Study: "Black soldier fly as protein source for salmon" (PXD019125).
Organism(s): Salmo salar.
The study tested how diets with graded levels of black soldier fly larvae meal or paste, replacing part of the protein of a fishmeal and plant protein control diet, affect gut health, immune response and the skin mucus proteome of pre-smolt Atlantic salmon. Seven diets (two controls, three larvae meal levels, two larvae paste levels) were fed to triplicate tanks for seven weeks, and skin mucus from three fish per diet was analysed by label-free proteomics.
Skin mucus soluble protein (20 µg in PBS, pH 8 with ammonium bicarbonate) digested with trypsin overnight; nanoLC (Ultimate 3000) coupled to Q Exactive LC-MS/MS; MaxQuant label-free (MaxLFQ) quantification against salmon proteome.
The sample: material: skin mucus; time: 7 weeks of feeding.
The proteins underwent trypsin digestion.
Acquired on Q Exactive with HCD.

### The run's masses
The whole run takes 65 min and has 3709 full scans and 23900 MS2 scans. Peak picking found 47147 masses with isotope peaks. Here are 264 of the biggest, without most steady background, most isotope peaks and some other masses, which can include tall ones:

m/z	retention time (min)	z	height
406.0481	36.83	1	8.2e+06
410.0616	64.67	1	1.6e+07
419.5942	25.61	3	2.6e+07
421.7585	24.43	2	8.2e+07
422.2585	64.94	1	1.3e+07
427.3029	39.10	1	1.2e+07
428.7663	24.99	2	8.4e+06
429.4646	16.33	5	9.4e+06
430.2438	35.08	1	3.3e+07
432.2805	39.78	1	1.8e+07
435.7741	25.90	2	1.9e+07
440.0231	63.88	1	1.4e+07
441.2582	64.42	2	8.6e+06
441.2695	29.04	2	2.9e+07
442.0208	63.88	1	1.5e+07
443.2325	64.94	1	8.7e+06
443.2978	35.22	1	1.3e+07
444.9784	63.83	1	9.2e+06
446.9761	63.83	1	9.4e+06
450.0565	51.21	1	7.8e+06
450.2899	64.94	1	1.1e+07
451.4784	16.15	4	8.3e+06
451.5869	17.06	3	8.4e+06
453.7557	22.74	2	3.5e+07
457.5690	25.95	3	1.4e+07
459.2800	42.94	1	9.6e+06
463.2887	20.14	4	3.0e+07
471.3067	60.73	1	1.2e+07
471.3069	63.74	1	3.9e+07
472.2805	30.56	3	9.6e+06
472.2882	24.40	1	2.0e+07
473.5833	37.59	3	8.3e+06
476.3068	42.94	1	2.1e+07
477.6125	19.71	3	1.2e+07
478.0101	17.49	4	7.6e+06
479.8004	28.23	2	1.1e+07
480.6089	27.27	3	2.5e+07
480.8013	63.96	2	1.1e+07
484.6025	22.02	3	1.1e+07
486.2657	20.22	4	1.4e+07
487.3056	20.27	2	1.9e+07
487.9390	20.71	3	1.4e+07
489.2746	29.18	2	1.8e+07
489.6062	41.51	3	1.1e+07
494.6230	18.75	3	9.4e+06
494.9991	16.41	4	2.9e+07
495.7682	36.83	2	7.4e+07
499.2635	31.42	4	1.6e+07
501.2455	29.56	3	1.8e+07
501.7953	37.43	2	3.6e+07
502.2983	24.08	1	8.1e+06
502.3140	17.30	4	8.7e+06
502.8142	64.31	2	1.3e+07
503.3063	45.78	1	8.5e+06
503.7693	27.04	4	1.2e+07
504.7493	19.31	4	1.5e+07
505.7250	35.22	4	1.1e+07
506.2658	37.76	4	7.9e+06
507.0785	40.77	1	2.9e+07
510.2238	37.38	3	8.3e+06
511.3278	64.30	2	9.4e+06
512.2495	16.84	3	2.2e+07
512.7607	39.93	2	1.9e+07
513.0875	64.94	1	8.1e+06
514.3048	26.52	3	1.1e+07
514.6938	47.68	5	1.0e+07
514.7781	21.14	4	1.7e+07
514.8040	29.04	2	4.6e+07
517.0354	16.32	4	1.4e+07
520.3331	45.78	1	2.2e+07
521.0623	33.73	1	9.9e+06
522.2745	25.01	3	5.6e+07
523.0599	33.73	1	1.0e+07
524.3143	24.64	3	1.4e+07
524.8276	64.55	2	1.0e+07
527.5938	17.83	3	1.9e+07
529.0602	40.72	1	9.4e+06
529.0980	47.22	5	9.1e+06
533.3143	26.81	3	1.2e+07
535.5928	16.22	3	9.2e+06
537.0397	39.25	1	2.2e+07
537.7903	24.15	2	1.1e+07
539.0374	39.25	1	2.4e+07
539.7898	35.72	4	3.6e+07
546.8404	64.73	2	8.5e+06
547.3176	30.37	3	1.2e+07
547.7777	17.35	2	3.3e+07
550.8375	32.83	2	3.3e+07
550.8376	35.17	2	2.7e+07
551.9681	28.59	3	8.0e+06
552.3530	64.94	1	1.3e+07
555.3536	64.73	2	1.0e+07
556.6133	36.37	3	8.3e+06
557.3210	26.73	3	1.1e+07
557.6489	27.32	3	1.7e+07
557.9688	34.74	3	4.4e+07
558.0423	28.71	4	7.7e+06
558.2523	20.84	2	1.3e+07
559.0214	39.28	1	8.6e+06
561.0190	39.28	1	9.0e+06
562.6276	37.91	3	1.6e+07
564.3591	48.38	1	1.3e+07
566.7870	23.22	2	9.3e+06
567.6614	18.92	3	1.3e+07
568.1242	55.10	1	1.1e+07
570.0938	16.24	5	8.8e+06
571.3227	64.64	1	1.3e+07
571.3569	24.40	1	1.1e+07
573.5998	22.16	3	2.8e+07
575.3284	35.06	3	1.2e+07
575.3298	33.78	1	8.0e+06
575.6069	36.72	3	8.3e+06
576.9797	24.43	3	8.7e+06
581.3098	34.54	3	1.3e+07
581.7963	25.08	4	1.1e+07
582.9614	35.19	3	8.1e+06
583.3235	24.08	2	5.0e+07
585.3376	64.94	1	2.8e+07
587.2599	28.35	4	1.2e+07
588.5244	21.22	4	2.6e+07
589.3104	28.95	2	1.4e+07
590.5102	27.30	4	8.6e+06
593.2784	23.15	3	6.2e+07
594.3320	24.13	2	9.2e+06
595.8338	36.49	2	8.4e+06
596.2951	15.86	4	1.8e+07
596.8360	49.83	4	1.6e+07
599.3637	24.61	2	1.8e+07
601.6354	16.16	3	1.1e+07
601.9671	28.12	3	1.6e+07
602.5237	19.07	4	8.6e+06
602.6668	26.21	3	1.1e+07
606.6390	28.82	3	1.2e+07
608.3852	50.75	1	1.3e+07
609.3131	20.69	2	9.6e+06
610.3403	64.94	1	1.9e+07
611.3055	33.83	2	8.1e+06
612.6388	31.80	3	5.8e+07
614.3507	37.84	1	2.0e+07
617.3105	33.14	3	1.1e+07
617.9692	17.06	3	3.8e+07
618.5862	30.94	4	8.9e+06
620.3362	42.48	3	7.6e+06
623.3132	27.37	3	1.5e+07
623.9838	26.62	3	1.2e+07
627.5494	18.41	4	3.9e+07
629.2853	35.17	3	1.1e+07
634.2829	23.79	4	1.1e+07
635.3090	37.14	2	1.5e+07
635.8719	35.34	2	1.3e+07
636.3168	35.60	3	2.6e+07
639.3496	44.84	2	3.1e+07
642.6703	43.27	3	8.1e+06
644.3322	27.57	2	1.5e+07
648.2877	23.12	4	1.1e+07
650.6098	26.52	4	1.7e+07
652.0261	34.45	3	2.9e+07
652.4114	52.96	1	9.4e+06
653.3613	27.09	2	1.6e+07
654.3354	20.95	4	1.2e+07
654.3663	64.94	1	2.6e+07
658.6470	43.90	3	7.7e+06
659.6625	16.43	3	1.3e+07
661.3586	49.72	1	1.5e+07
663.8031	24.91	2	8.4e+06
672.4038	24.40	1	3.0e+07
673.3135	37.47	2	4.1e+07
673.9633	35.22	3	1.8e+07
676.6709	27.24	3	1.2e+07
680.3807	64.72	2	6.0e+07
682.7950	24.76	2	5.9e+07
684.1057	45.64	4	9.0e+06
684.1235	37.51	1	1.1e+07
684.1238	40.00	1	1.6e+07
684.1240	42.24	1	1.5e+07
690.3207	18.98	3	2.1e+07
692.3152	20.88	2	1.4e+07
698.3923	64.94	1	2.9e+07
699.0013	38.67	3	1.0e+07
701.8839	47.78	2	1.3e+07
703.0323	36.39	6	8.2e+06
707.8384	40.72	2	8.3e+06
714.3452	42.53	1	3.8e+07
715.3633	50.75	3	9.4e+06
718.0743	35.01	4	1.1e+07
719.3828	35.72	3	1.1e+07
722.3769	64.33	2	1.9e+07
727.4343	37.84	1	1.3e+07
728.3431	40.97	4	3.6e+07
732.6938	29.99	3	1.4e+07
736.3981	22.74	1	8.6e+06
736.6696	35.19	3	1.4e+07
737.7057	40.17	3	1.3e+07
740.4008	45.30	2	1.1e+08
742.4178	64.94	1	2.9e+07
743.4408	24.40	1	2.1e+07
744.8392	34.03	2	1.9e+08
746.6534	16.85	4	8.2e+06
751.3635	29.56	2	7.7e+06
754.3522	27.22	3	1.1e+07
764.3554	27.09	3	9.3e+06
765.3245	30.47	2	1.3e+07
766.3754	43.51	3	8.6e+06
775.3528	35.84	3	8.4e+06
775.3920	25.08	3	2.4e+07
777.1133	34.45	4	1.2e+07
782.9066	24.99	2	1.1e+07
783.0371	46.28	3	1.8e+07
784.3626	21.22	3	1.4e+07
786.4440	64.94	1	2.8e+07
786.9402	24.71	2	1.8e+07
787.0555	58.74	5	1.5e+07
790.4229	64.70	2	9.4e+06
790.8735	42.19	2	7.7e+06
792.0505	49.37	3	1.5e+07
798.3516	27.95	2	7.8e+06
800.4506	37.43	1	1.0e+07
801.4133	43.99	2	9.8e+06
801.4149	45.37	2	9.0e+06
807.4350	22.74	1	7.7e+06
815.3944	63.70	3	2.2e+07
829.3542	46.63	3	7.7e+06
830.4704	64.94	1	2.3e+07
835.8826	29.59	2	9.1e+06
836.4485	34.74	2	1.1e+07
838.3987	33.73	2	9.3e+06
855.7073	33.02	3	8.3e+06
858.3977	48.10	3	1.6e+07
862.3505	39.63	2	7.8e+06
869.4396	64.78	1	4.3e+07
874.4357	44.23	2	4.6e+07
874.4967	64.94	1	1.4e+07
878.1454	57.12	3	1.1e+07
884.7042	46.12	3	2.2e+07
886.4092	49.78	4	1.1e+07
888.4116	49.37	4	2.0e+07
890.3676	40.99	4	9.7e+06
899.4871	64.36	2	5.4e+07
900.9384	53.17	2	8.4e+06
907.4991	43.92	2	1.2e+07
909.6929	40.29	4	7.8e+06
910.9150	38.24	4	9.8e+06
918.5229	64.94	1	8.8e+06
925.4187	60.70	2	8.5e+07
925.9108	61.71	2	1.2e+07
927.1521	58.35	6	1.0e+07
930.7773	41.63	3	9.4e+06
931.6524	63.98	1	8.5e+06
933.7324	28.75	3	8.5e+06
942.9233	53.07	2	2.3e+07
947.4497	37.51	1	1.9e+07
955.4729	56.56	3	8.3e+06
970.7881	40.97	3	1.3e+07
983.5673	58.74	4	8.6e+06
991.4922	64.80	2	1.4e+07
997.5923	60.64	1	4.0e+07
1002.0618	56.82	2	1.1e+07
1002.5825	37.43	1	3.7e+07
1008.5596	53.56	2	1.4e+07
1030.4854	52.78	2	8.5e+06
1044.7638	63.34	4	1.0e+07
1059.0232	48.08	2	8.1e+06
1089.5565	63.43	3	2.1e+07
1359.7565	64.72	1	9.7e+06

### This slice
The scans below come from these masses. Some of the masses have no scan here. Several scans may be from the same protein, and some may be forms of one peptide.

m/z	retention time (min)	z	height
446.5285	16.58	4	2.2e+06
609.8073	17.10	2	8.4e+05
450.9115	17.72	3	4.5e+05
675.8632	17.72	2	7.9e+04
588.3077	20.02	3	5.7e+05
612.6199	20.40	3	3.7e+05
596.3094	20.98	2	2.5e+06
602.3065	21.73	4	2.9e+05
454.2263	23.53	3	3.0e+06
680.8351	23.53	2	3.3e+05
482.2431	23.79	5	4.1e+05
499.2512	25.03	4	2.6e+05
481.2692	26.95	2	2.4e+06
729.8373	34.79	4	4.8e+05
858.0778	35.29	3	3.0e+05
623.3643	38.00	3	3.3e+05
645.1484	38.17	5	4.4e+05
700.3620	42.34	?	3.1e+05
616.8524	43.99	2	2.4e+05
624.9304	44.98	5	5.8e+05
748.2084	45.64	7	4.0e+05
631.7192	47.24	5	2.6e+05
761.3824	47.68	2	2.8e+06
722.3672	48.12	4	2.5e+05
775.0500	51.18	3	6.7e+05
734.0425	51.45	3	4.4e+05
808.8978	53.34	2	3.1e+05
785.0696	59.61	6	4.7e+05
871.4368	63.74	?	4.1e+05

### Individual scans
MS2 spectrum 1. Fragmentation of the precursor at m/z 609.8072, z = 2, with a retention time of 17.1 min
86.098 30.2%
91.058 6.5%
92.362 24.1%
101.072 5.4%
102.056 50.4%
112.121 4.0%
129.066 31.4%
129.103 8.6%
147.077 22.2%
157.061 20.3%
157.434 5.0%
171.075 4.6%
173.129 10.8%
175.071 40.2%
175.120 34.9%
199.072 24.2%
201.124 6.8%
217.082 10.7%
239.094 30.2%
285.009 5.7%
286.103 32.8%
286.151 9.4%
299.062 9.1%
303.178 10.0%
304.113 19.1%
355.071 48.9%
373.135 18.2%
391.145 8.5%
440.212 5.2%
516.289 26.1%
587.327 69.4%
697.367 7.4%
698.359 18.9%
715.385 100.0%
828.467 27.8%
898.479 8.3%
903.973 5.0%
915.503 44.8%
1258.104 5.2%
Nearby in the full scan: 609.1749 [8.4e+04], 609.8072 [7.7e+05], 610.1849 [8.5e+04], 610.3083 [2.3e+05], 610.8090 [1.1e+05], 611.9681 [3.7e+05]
Assignments: 86.098: L/I immonium, 101.072: Q immonium, 102.056: E immonium, 147.077: a2, 157.061: b2-H2O, 173.129: internal SL-CO, 175.071: b2, 175.120: y1, 199.072: internal SE-H2O, 201.124: internal SL, 217.082: internal SE, 286.103: b3-H2O, 286.151: y2-NH3, 303.178: y2, 304.113: b3, 373.135: b4-H2O, 391.145: b4, 516.289: y4, 587.327: y5, 698.359: y6-NH3, 715.385: y6, 828.467: y7, 898.479: y8-NH3, 915.503: y8
Rank 1: SSESLQANVQR 99%
From: 60S ribosomal protein L13 (LOC106587182, A0A1S3PSX4)

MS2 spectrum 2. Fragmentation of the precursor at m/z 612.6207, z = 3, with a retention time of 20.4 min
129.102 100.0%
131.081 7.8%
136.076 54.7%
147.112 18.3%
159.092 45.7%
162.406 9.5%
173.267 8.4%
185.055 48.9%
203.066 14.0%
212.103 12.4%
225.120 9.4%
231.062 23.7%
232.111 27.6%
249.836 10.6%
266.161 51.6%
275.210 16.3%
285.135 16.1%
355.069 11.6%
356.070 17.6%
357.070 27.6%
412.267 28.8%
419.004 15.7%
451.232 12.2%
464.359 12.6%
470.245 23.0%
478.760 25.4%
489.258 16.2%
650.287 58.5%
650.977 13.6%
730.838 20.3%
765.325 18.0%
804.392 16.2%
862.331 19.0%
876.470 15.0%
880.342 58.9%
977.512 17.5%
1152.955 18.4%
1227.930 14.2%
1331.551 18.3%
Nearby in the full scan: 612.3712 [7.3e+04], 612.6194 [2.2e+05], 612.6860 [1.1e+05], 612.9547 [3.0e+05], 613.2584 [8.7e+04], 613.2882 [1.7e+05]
Assignments: 129.102: y1-H2O, 136.076: Y immonium, 147.112: y1, 159.092: W immonium, 203.066: a2, 231.062: b2, 275.210: y2, 412.267: y3, 470.245: y7-NH3++, 478.760: y7++, 765.325: b7, 862.331: b8-H2O, 880.342: b8
Rank 1: DDGTYRGDPNWFHKK 90%
From: Transgelin (TAGL, B5X7F2)

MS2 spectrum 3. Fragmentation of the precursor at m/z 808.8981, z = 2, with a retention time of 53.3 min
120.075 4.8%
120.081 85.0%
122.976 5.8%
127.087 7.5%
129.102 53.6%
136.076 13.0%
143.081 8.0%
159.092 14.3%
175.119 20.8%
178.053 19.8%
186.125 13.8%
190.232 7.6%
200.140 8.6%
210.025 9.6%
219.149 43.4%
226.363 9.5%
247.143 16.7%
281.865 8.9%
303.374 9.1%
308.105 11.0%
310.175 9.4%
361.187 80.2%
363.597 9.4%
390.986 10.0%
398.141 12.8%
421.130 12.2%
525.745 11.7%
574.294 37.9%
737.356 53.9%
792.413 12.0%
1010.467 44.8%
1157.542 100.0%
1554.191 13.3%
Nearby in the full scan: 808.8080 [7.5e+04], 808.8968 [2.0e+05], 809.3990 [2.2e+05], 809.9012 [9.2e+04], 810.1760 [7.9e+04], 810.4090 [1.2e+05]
Assignments: 120.081: F immonium, 136.076: Y immonium, 175.119: y1, 219.149: a2, 247.143: b2, 308.105: internal FC[Carbamidomethyl], 361.187: b3, 574.294: y5, 737.356: y6, 1010.467: y8, 1157.542: y9
Rank 1: VFNVFC[Carbamidomethyl]LYGNVER 99%
From: Heterogeneous nuclear ribonucleoprotein L isoform X1 (LOC106580849, A0A1S3NRD8)

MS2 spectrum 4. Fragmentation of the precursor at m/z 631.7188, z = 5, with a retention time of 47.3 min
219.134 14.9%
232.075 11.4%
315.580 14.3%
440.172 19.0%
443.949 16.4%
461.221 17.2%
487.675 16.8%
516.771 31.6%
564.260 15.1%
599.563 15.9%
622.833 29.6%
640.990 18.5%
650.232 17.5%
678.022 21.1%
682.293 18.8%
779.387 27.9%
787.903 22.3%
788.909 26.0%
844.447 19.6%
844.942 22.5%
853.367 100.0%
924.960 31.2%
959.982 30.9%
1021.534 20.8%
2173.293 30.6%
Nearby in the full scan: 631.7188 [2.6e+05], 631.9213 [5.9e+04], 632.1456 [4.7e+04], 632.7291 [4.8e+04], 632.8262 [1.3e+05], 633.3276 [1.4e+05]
Assignments: 232.075: b2, 440.172: b4, 516.771: y9++, 678.022: y18+++, 682.293: b6, 779.387: y14-NH3++, 787.903: y14++, 844.447: y15++, 844.942: y15++ 13C, 853.367: b8, 959.982: y17++
Rank 1: C[Carbamidomethyl]AHALENGLGVIAC[Carbamidomethyl]IGEKLDEREAGITEK via the M+1 peak 90%
From: Triosephosphate isomerase (LOC106583351, A0A1S3P5Q0)

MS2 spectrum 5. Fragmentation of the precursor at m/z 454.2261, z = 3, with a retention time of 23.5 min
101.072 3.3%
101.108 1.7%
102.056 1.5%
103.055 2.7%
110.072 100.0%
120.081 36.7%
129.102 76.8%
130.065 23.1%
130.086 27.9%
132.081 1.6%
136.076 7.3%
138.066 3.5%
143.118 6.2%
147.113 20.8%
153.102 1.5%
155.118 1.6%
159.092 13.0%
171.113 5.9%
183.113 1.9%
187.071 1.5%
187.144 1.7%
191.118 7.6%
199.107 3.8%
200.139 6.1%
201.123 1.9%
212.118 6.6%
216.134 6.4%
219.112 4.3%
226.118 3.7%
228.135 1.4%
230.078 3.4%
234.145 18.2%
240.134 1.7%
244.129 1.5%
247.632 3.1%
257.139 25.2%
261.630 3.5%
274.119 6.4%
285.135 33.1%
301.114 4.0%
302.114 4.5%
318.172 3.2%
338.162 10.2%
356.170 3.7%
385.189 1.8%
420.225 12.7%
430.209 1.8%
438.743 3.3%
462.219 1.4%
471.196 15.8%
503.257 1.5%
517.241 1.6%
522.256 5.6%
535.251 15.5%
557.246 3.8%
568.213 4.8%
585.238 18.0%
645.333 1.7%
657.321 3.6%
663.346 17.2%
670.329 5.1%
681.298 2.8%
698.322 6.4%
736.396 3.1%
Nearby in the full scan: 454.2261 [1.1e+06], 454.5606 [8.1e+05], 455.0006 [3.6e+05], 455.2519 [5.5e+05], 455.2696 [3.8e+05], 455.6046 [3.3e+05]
Assignments: 101.108: K immonium, 110.072: H immonium, 120.081: F immonium, 129.102: y1-H2O, 130.086: y1-NH3, 147.113: y1, 159.092: W immonium, 187.071: internal AD, 191.118: internal FA-CO, 200.139: internal NI-CO, 216.134: y2-H2O, 219.112: internal FA, 228.135: internal NI, 230.078: internal DN, 234.145: y2, 244.129: internal KD, 257.139: a2, 274.119: internal WS, 285.135: b2, 301.114: internal ADN, 302.114: internal DW, 338.162: b3-H2O, 356.170: b3, 420.225: y3, 430.209: internal KDW, 462.219: b8-H2O++, 471.196: b4, 503.257: y8++, 517.241: y4-H2O, 535.251: y4, 557.246: a5, 568.213: b5-NH3, 585.238: b5, 645.333: y5-H2O, 663.346: y5, 670.329: a6, 681.298: b6-NH3, 698.322: b6
Rank 1: HFADNIKDWSK 99%
From: Triosephosphate isomerase (LOC106583351, A0A1S3P5Q0)

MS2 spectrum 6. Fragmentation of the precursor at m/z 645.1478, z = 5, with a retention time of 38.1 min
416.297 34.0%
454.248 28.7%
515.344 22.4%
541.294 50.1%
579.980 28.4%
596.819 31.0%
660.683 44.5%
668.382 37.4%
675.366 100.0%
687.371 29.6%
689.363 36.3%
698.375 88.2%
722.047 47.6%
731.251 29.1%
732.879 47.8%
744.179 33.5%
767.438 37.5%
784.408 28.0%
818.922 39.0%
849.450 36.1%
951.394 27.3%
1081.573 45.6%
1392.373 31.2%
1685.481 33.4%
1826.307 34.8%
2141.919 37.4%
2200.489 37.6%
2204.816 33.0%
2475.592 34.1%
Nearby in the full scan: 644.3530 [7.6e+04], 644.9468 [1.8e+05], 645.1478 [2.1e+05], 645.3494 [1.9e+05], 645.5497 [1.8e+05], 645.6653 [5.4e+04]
Assignments: 416.297: y3, 541.294: y9++, 660.683: y19+++, 668.382: y5, 675.366: b6, 689.363: y12++, 698.375: y20+++, 722.047: y21+++, 732.879: y13++, 818.922: y15++, 849.450: y24+++, 1081.573: y9
Rank 1: VVLAYEPVWAIGTGKTASPAQAQDVHDKLR via the M+1 peak 90%
From: Triosephosphate isomerase (LOC106583351, A0A1S3P5Q0)

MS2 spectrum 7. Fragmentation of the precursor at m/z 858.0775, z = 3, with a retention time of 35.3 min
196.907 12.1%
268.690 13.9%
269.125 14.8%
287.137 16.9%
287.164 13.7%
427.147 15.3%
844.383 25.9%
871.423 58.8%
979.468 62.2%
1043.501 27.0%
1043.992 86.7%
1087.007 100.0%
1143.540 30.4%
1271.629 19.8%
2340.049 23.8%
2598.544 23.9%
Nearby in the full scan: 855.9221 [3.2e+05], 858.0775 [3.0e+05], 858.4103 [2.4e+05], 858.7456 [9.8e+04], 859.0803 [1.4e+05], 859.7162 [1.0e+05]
Assignments: 269.125: b3-H2O, 287.137: b3, 844.383: y6, 871.423: y14++, 979.468: y16++, 1043.501: y17++, 1087.007: y18++, 1143.540: y19++
Rank 1: ASQLSQSEGTVIRQQDTFFNC[Carbamidomethyl]R 90%
From: Uncharacterized protein isoform X1 (LOC123732091, A0ABM3E8K1)

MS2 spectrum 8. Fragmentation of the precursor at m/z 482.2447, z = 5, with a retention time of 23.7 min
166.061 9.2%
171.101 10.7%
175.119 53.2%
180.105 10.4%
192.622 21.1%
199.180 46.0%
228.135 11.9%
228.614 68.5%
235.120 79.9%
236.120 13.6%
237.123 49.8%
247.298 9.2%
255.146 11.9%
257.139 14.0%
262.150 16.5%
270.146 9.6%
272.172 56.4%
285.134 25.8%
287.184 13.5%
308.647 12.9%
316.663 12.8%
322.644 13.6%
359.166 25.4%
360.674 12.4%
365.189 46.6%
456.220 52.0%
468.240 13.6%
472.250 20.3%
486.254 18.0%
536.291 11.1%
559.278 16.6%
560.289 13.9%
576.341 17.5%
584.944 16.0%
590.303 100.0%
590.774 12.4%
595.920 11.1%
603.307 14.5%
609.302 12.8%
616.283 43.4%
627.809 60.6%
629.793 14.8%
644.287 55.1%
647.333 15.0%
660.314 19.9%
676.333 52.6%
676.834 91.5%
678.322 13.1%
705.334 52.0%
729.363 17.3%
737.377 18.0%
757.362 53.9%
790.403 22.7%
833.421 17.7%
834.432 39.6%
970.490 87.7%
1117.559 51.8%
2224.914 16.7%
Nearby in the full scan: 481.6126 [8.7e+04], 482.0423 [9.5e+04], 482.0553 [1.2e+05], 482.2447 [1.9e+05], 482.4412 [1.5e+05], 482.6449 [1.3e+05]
Assignments: 175.119: y1, 228.135: a3, 359.166: internal SRN[Deamidated], 456.220: internal PSRN[Deamidated], 559.278: y8++, 590.303: y4, 627.809: y9++, 676.333: y10++, 676.834: y10++ 13C, 705.334: y5, 833.421: y6, 970.490: y7, 1117.559: y8
Rank 1: APSRN[Deamidated]GMLLNPHFHKDWQTR via the M+1 peak 55%; alternatively APSRNGMLLN[Deamidated]PHFHKDWQTR via the M+1 peak 35%
From: 60S ribosomal protein L13 (LOC106587182, A0A1S3PSX4)

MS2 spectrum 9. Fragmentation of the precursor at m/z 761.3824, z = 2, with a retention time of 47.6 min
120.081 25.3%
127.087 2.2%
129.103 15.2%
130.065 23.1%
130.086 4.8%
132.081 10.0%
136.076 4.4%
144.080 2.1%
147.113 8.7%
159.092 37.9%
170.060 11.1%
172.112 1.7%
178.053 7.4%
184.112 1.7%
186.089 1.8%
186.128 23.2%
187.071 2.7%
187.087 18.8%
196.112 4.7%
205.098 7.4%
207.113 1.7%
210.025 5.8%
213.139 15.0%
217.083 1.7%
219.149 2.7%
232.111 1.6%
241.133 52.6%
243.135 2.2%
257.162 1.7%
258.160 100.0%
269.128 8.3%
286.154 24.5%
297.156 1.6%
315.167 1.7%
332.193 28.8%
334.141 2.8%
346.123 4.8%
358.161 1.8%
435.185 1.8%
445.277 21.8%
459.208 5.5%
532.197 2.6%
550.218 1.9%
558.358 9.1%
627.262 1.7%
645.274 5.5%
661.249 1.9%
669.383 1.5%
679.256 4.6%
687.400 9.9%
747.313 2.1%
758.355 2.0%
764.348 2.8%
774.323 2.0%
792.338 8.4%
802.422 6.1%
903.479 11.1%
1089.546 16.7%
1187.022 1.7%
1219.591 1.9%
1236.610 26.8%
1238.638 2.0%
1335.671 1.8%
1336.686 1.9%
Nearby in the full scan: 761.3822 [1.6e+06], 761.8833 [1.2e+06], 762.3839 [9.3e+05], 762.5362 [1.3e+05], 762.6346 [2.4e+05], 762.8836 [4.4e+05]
Assignments: 120.081: F immonium, 129.103: y1-H2O, 130.086: y1-NH3, 147.113: y1, 159.092: W immonium, 186.089: internal GQ, 187.071: internal GE, 205.098: internal FG, 217.083: internal TD, 243.135: internal EL, 257.162: y2-H2O, 258.160: a2, 286.154: b2, 315.167: y3-NH3, 332.193: y3, 334.141: internal FGE, 346.123: internal ETD, 358.161: internal DEL, 435.185: internal FGET, 445.277: y4, 459.208: internal TDEL, 558.358: y5, 687.400: y6, 903.479: y8, 1089.546: y10, 1219.591: y11-NH3, 1236.610: y11, 1335.671: y12, 1336.686: y12 13C
Rank 1: WVFGETDELIGQK 99%
From: Triosephosphate isomerase (LOC106583351, A0A1S3P5Q0)

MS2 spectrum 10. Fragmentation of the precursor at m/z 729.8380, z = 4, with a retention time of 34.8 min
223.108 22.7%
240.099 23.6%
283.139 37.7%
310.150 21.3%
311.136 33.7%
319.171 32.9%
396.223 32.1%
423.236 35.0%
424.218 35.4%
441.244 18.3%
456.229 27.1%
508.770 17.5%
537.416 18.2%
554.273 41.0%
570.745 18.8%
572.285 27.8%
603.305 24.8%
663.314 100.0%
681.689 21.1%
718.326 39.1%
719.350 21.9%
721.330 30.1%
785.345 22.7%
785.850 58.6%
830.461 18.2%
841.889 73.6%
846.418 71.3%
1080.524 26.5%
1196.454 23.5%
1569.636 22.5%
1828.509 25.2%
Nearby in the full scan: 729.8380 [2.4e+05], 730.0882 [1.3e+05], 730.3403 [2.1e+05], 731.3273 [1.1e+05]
Assignments: 240.099: b2-NH3, 283.139: internal PGQ, 310.150: b3-H2O, 311.136: b3-NH3, 319.171: y3, 423.236: b4-H2O, 424.218: b4-NH3, 441.244: b4, 456.229: y4, 554.273: b5-H2O, 572.285: b5, 603.305: y5, 663.314: y12++, 718.326: y6, 785.345: y14++, 785.850: y14++ 13C, 841.889: y15++, 846.418: y7, 1080.524: y9
Rank 1: QQAIMPGQSYELEDGSTSFKDFHGSR via the M+1 peak 90%
From: Heterogeneous nuclear ribonucleoprotein L isoform X1 (LOC106580849, A0A1S3NRD8)

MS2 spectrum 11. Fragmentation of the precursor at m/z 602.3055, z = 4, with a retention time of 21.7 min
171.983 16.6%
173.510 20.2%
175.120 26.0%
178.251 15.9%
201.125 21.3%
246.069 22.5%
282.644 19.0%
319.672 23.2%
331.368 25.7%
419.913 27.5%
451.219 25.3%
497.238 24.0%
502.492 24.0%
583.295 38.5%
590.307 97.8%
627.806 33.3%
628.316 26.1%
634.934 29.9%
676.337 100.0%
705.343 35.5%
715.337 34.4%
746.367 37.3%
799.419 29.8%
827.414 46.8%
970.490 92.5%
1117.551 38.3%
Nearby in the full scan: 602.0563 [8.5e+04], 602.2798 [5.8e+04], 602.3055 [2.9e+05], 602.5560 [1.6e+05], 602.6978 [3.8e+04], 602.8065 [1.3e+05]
Assignments: 175.120: y1, 451.219: y10+++, 583.295: b6, 590.307: y4, 627.806: y9++, 676.337: y10++, 705.343: y5, 746.367: y18+++, 827.414: b8, 970.490: y7, 1117.551: y8
Rank 1: APSRNGMLLNPHFHKDWQTR via the M+1 peak 95%
From: 60S ribosomal protein L13 (LOC106587182, A0A1S3PSX4)

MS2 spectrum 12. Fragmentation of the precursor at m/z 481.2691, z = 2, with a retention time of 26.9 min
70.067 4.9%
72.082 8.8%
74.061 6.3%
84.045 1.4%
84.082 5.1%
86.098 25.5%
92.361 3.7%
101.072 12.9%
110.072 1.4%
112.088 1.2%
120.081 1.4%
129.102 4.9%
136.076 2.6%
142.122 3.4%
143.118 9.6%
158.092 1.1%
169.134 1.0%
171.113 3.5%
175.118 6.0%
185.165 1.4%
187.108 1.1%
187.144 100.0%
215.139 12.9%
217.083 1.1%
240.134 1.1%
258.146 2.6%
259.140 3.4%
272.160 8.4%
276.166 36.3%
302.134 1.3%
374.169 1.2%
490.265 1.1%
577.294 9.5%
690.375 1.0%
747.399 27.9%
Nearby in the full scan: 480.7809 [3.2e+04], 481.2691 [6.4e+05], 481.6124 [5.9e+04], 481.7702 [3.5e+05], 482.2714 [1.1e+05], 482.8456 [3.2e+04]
Assignments: 72.082: V immonium, 74.061: a1, 86.098: L/I immonium, 112.088: R-NH3 immonium, 143.118: internal IG-CO, 158.092: y1-NH3, 171.113: internal IG, 175.118: y1, 187.108: internal SV, 187.144: a2, 215.139: b2, 217.083: internal DT, 240.134: internal GIS-H2O, 258.146: internal GIS, 259.140: y2-NH3, 272.160: b3, 276.166: y2, 302.134: internal SVD, 374.169: y3-NH3, 490.265: y4, 577.294: y5, 690.375: y6, 747.399: y7
Rank 1: TIGISVDTR 99%
From: 60S ribosomal protein L13 (LOC106587182, A0A1S3PSX4)

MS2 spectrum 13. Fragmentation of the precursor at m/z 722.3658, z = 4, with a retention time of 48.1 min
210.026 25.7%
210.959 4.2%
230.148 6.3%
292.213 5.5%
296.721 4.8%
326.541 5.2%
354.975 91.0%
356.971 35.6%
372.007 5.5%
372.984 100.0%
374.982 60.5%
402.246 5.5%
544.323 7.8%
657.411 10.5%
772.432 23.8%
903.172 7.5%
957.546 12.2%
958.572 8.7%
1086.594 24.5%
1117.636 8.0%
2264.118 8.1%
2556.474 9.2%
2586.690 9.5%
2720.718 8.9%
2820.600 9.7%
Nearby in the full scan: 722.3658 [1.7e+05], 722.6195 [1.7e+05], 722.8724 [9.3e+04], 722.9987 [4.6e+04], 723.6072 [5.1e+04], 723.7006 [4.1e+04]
Assignments: 402.246: y3, 544.323: y5, 657.411: y6, 772.432: y7, 957.546: y9, 1086.594: y10
Rank 1: YGITKTDMFQTVDLWEGKDLAAVQR via the M+1 peak 80%; alternatively YGITKTDMFQ[Deamidated]TVDLWEGKDLAAVQR 10%
Deamidation and a 13C precursor both add about 1 Da.
From: Transgelin (TAGL, B5X7F2)

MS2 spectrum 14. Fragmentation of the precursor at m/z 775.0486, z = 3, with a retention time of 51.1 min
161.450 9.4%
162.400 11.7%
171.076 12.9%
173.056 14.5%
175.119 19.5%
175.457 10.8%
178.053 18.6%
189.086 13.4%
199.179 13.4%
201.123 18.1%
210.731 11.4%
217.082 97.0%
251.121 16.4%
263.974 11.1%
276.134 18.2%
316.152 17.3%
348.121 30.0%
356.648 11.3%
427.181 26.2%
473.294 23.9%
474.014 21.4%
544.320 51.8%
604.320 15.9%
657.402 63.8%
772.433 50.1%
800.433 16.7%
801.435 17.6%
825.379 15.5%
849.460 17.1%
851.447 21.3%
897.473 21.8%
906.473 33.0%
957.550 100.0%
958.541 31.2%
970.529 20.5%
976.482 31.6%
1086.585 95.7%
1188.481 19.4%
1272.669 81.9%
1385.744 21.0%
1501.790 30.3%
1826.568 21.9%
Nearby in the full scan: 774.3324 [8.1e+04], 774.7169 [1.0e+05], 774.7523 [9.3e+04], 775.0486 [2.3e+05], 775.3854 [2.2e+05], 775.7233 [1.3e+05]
Assignments: 175.119: y1, 189.086: a2, 201.123: internal TV, 217.082: b2, 276.134: internal FQ, 316.152: internal TVD, 348.121: b3, 544.320: y5, 657.402: y6, 772.433: y7, 800.433: y14++, 906.473: y16-NH3++, 957.550: y9, 1086.585: y10, 1272.669: y11, 1385.744: y12
Rank 1: TDMFQTVDLWEGKDLAAVQR 99%
From: Transgelin (TAGL, B5X7F2)

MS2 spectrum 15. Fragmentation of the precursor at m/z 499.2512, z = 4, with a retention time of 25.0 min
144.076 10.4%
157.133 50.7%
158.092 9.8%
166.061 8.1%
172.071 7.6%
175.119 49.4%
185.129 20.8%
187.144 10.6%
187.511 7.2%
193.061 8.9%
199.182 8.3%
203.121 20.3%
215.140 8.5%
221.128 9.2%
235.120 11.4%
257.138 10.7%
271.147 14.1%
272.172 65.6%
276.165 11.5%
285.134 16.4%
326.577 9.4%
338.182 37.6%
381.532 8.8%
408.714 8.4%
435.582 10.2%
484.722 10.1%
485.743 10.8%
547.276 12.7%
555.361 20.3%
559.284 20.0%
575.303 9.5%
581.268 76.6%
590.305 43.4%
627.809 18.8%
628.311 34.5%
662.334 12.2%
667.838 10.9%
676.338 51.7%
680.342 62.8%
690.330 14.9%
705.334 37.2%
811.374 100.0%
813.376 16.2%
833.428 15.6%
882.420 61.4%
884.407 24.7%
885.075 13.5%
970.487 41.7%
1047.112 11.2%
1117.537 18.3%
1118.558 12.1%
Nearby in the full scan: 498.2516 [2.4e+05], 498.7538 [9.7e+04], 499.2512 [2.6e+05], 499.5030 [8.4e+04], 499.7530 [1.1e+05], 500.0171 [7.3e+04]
Assignments: 144.076: a2, 158.092: y1-NH3, 172.071: b2, 175.119: y1, 276.165: y2, 485.743: y7++, 559.284: y8++, 590.305: y4, 627.809: y9++, 676.338: y10++, 705.334: y5, 833.428: y6, 970.487: y7
Rank 1: NGMLLNPHFHKDWQTR 99%
From: 60S ribosomal protein L13 (LOC106587182, A0A1S3PSX4)

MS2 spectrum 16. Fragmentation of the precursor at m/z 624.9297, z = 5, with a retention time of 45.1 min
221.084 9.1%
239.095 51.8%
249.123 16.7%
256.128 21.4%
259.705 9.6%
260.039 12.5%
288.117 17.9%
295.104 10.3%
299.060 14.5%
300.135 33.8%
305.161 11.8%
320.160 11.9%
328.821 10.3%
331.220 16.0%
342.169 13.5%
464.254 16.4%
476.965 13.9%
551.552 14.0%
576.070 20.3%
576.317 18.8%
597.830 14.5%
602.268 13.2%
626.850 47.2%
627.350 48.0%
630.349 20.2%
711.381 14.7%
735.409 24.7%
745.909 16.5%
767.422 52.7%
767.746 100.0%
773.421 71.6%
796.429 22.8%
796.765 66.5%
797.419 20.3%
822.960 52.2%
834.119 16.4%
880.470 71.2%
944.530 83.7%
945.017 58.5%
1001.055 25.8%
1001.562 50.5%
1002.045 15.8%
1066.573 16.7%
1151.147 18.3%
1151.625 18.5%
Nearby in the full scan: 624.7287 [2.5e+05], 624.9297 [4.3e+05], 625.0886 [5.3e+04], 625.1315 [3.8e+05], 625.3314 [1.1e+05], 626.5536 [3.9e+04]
Assignments: 256.128: internal SPA, 288.117: internal TGE, 300.135: internal PAM, 320.160: internal AFT, 331.220: y2, 602.268: b7-H2O, 626.850: y10++, 627.350: y10++ 13C, 711.381: y18+++, 767.422: y20+++, 773.421: y13++, 796.429: y21+++, 796.765: y21+++ 13C, 822.960: y14++, 834.119: y22+++, 880.470: y15++, 944.530: y16++, 1001.055: y17++, 1001.562: y17++ 13C, 1066.573: y18++
Rank 1: GGAFTGEISPAMIKDVGVHWVILGHSERR via the M+1 peak 90%
From: Triosephosphate isomerase (LOC106583351, A0A1S3P5Q0)

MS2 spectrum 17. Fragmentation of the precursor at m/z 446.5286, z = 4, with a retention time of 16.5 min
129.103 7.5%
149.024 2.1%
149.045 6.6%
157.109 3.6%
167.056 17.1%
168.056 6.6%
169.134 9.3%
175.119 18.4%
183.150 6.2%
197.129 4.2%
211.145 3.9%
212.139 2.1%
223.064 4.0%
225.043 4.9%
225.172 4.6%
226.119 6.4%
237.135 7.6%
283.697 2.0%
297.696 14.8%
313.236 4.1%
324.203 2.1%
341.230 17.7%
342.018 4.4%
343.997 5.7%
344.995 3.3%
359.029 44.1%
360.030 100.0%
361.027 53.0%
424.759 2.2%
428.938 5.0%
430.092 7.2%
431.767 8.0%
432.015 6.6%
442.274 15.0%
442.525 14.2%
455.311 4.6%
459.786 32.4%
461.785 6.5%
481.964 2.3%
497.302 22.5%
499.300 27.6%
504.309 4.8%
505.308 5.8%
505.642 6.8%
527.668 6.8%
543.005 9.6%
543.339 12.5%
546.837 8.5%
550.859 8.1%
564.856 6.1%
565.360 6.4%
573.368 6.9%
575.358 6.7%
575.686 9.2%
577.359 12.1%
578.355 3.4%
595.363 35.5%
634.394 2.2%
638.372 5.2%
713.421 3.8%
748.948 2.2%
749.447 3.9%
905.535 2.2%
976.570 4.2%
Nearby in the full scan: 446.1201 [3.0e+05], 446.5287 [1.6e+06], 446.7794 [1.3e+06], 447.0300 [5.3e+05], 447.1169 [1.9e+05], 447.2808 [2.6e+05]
Assignments: 157.109: y1-H2O, 175.119: y1, 226.119: internal AGP, 297.696: b5++, 313.236: a3, 324.203: b3-NH3, 341.230: b3, 424.759: y7-NH3++, 428.938: b12+++, 442.274: prec-NH3++++, 442.525: prec-NH3++++ 13C, 459.786: b9++, 461.785: y8++, 497.302: y9++, 499.300: y4, 505.308: y14+++, 505.642: y14+++ 13C, 543.005: y15+++, 543.339: y15+++ 13C, 546.837: y10++, 564.856: b11++, 565.360: b11++ 13C, 577.359: b5-NH3, 595.363: y11++, 634.394: b12-NH3++, 638.372: y5-NH3, 713.421: y13-NH3++, 748.948: y14-NH3++, 749.447: y14-NH3++ 13C, 905.535: y8-NH3, 976.570: y9-NH3
Rank 1: RIAPRPVAGPLRPQVR 99%
From: 60S ribosomal protein L13 (LOC106587182, A0A1S3PSX4)

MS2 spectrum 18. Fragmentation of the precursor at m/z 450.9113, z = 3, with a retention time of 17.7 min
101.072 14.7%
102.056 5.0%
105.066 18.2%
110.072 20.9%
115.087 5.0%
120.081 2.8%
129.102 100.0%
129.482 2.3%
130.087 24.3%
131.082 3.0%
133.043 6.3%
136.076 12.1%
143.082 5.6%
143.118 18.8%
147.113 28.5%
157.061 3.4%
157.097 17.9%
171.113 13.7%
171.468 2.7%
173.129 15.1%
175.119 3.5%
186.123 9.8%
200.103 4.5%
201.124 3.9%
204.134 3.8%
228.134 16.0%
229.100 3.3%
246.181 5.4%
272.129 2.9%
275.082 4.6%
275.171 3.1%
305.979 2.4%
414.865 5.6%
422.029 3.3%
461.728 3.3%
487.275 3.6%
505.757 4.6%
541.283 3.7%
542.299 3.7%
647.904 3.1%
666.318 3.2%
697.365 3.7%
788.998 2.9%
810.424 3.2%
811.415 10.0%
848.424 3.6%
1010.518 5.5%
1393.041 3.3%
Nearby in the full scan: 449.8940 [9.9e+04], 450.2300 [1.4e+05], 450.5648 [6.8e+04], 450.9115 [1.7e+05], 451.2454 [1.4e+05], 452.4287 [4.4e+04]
Assignments: 101.072: Q immonium, 129.102: y1-H2O, 130.087: y1-NH3, 133.043: C(cam) immonium, 136.076: Y immonium, 143.118: a2, 147.113: y1, 171.113: b2, 228.134: internal GVA, 246.181: y2, 461.728: y7-NH3++, 505.757: y8++, 541.283: y9++, 697.365: y5, 811.415: y6, 1010.518: y8
Rank 1: IGVAAQNC[Carbamidomethyl]YKVK 99%
From: Triosephosphate isomerase (LOC106583351, A0A1S3P5Q0)

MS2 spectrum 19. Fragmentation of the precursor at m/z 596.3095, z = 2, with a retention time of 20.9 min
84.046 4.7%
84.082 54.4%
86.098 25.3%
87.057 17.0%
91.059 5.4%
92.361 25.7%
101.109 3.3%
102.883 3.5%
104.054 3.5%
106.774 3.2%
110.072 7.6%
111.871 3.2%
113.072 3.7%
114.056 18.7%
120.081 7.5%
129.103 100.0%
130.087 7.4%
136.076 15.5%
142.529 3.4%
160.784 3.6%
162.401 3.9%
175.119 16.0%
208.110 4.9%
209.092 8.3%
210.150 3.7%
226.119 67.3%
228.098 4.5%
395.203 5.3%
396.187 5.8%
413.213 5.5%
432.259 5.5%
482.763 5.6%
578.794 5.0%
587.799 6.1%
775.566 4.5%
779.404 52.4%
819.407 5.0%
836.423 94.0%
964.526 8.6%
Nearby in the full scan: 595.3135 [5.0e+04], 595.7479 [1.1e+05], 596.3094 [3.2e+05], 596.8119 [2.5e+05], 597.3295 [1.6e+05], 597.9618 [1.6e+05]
Assignments: 84.082: K-NH3 immonium, 86.098: L/I immonium, 87.057: N immonium, 101.109: K immonium, 114.056: b1, 136.076: Y immonium, 175.119: y1, 228.098: b2, 395.203: b4-H2O, 396.187: b4-NH3, 413.213: b4, 432.259: y4, 482.763: y9++, 587.799: prec-NH3++, 779.404: y7, 819.407: y8-NH3, 836.423: y8, 964.526: y9
Rank 1: [Acetyl]-ANKGPSYGLSR 99%
From: Transgelin (TAGL, B5X7F2)

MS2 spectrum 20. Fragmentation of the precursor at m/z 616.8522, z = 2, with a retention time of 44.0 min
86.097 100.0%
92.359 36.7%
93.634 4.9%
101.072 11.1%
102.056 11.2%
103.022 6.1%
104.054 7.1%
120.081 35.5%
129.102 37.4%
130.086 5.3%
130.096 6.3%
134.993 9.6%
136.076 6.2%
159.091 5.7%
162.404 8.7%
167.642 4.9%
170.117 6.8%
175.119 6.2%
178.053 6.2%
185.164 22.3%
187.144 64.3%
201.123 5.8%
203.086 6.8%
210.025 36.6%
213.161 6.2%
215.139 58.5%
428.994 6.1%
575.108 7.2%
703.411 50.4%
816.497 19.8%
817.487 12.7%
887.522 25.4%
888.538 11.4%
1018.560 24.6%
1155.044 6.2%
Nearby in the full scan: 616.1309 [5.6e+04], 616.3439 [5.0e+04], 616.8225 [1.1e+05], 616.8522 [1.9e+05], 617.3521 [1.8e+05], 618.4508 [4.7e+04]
Assignments: 86.097: L/I immonium, 104.054: M immonium, 175.119: y1, 187.144: a2, 201.123: internal SL, 203.086: internal MA, 215.139: b2, 703.411: y7, 816.497: y8, 887.522: y9, 1018.560: y10
Rank 1: TLMALGSLAVTR 90%
From: Transgelin (TAGL, B5X7F2)

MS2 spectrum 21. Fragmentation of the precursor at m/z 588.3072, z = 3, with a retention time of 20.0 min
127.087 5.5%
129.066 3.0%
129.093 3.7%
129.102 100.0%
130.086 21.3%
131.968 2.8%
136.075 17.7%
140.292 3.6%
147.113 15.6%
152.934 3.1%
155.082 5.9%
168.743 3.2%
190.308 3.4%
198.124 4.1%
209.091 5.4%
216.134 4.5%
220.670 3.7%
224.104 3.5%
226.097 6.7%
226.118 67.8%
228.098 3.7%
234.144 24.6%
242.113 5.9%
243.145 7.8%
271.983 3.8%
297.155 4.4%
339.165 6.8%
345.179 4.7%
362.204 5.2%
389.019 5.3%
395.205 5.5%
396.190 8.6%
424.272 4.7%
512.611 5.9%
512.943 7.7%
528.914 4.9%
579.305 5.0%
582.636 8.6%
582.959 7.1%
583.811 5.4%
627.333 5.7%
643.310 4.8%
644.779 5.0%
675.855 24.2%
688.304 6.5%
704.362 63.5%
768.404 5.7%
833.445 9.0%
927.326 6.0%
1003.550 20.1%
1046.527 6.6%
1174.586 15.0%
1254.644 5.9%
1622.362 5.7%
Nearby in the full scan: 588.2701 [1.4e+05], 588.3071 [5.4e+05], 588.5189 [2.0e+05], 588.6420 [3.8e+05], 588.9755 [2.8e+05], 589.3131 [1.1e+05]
Compared with scan 19, the neutral mass is about 571.30 Da heavier. Shared peaks include scan 19's b2. Moved by the same mass, divided by the ion's charge: scan 19's y4 to 1003.550 (y9 here), y9++ to 768.404 (y14++ here).
Assignments: 127.087: internal GP-CO, 129.102: y1-H2O, 130.086: y1-NH3, 136.075: Y immonium, 147.113: y1, 155.082: internal GP, 216.134: y2-H2O, 224.104: internal GPS-H2O, 228.098: b2, 234.144: y2, 242.113: internal GPS, 243.145: internal NK, 339.165: b3-NH3, 345.179: y3-NH3, 362.204: y3, 395.205: b4-H2O, 396.190: b4-NH3, 512.611: y14+++, 512.943: y14+++ 13C, 582.636: prec-NH3+++, 583.811: y10++, 627.333: y11++, 643.310: b12-NH3++, 675.855: y12++, 704.362: y13++, 768.404: y14++, 833.445: y7, 1003.550: y9
Rank 1: [Acetyl]-ANKGPSYGLSREVQSK 99%
From: Transgelin (TAGL, B5X7F2)

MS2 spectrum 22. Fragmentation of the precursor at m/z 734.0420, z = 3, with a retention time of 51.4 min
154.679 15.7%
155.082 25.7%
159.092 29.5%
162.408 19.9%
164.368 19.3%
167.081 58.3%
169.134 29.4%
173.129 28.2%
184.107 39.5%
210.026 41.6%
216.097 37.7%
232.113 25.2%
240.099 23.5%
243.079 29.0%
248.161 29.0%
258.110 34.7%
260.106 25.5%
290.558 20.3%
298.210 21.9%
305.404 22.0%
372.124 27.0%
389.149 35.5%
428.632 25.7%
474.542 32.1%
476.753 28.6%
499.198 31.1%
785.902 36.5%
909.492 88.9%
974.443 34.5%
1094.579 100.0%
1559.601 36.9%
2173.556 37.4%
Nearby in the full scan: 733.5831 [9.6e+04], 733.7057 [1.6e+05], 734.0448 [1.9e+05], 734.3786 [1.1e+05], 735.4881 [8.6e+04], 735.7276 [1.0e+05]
Assignments: 232.113: a2, 243.079: b2-NH3, 248.161: y2, 260.106: b2, 372.124: b3-NH3, 389.149: b3, 499.198: b4-H2O, 909.492: y8, 974.443: b8-H2O, 1094.579: y10
Rank 1: QMEQISQFLNAAEKYGITK via the M+1 peak 90%
From: Transgelin (TAGL, B5X7F2)

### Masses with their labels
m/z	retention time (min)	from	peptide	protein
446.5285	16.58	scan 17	RIAPRPVAGPLRPQVR	60S ribosomal protein L13 (A0A1S3PSX4)
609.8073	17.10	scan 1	SSESLQANVQR	60S ribosomal protein L13 (A0A1S3PSX4)
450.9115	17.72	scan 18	IGVAAQNC[Carbamidomethyl]YKVK	Triosephosphate isomerase (A0A1S3P5Q0)
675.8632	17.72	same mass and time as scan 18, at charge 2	IGVAAQNC[Carbamidomethyl]YKVK	Triosephosphate isomerase (A0A1S3P5Q0)
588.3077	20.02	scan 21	[Acetyl]-ANKGPSYGLSREVQSK	TAGL
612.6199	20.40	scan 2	DDGTYRGDPNWFHKK	TAGL
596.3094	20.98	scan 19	[Acetyl]-ANKGPSYGLSR	TAGL
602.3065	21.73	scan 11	APSRNGMLLNPHFHKDWQTR via the M+1 peak	60S ribosomal protein L13 (A0A1S3PSX4)
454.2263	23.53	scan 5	HFADNIKDWSK	Triosephosphate isomerase (A0A1S3P5Q0)
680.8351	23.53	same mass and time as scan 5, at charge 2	HFADNIKDWSK	Triosephosphate isomerase (A0A1S3P5Q0)
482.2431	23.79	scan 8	APSRN[Deamidated]GMLLNPHFHKDWQTR via the M+1 peak (uncertain)	60S ribosomal protein L13 (A0A1S3PSX4)
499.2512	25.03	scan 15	NGMLLNPHFHKDWQTR	60S ribosomal protein L13 (A0A1S3PSX4)
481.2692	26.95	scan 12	TIGISVDTR	60S ribosomal protein L13 (A0A1S3PSX4)
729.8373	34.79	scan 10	QQAIMPGQSYELEDGSTSFKDFHGSR via the M+1 peak	Heterogeneous nuclear ribonucleoprotein L isoform X1 (A0A1S3NRD8)
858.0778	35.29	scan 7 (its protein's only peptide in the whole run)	ASQLSQSEGTVIRQQDTFFNC[Carbamidomethyl]R	Uncharacterized protein isoform X1 (A0ABM3E8K1) (rests on one peptide)
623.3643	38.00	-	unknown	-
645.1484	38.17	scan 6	VVLAYEPVWAIGTGKTASPAQAQDVHDKLR via the M+1 peak	Triosephosphate isomerase (A0A1S3P5Q0)
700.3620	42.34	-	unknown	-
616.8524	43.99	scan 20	TLMALGSLAVTR	TAGL
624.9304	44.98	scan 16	GGAFTGEISPAMIKDVGVHWVILGHSERR via the M+1 peak	Triosephosphate isomerase (A0A1S3P5Q0)
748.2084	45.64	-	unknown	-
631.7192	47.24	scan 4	C[Carbamidomethyl]AHALENGLGVIAC[Carbamidomethyl]IGEKLDEREAGITEK via the M+1 peak	Triosephosphate isomerase (A0A1S3P5Q0)
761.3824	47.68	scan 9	WVFGETDELIGQK	Triosephosphate isomerase (A0A1S3P5Q0)
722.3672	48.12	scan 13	YGITKTDMFQTVDLWEGKDLAAVQR via the M+1 peak (uncertain)	TAGL
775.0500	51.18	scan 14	TDMFQTVDLWEGKDLAAVQR	TAGL
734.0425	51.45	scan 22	QMEQISQFLNAAEKYGITK via the M+1 peak	TAGL
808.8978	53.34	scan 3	VFNVFC[Carbamidomethyl]LYGNVER	Heterogeneous nuclear ribonucleoprotein L isoform X1 (A0A1S3NRD8)
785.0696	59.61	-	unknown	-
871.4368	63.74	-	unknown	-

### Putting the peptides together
- Scans 1, 8, 11, 12, 15 and 17: 5 peptides of 60S ribosomal protein L13 (LOC106587182, A0A1S3PSX4). These scans cover residues 2-21, 45-60, 93-101 and 106-116 of its 211 residues.
- Scans 2, 13, 14, 19, 20, 21 and 22: 7 peptides of Transgelin (TAGL, B5X7F2). These scans cover residues 2-17 and 88-153 of its 202 residues.
- Scans 3 and 10: 2 peptides of Heterogeneous nuclear ribonucleoprotein L isoform X1 (LOC106580849, A0A1S3NRD8). These scans cover residues 391-403 and 448-473 of its 585 residues.
- Scans 4, 5, 6, 9, 16 and 18: 6 peptides of Triosephosphate isomerase (LOC106583351, A0A1S3P5Q0). These scans cover residues 58-140 and 148-188 of its 247 residues.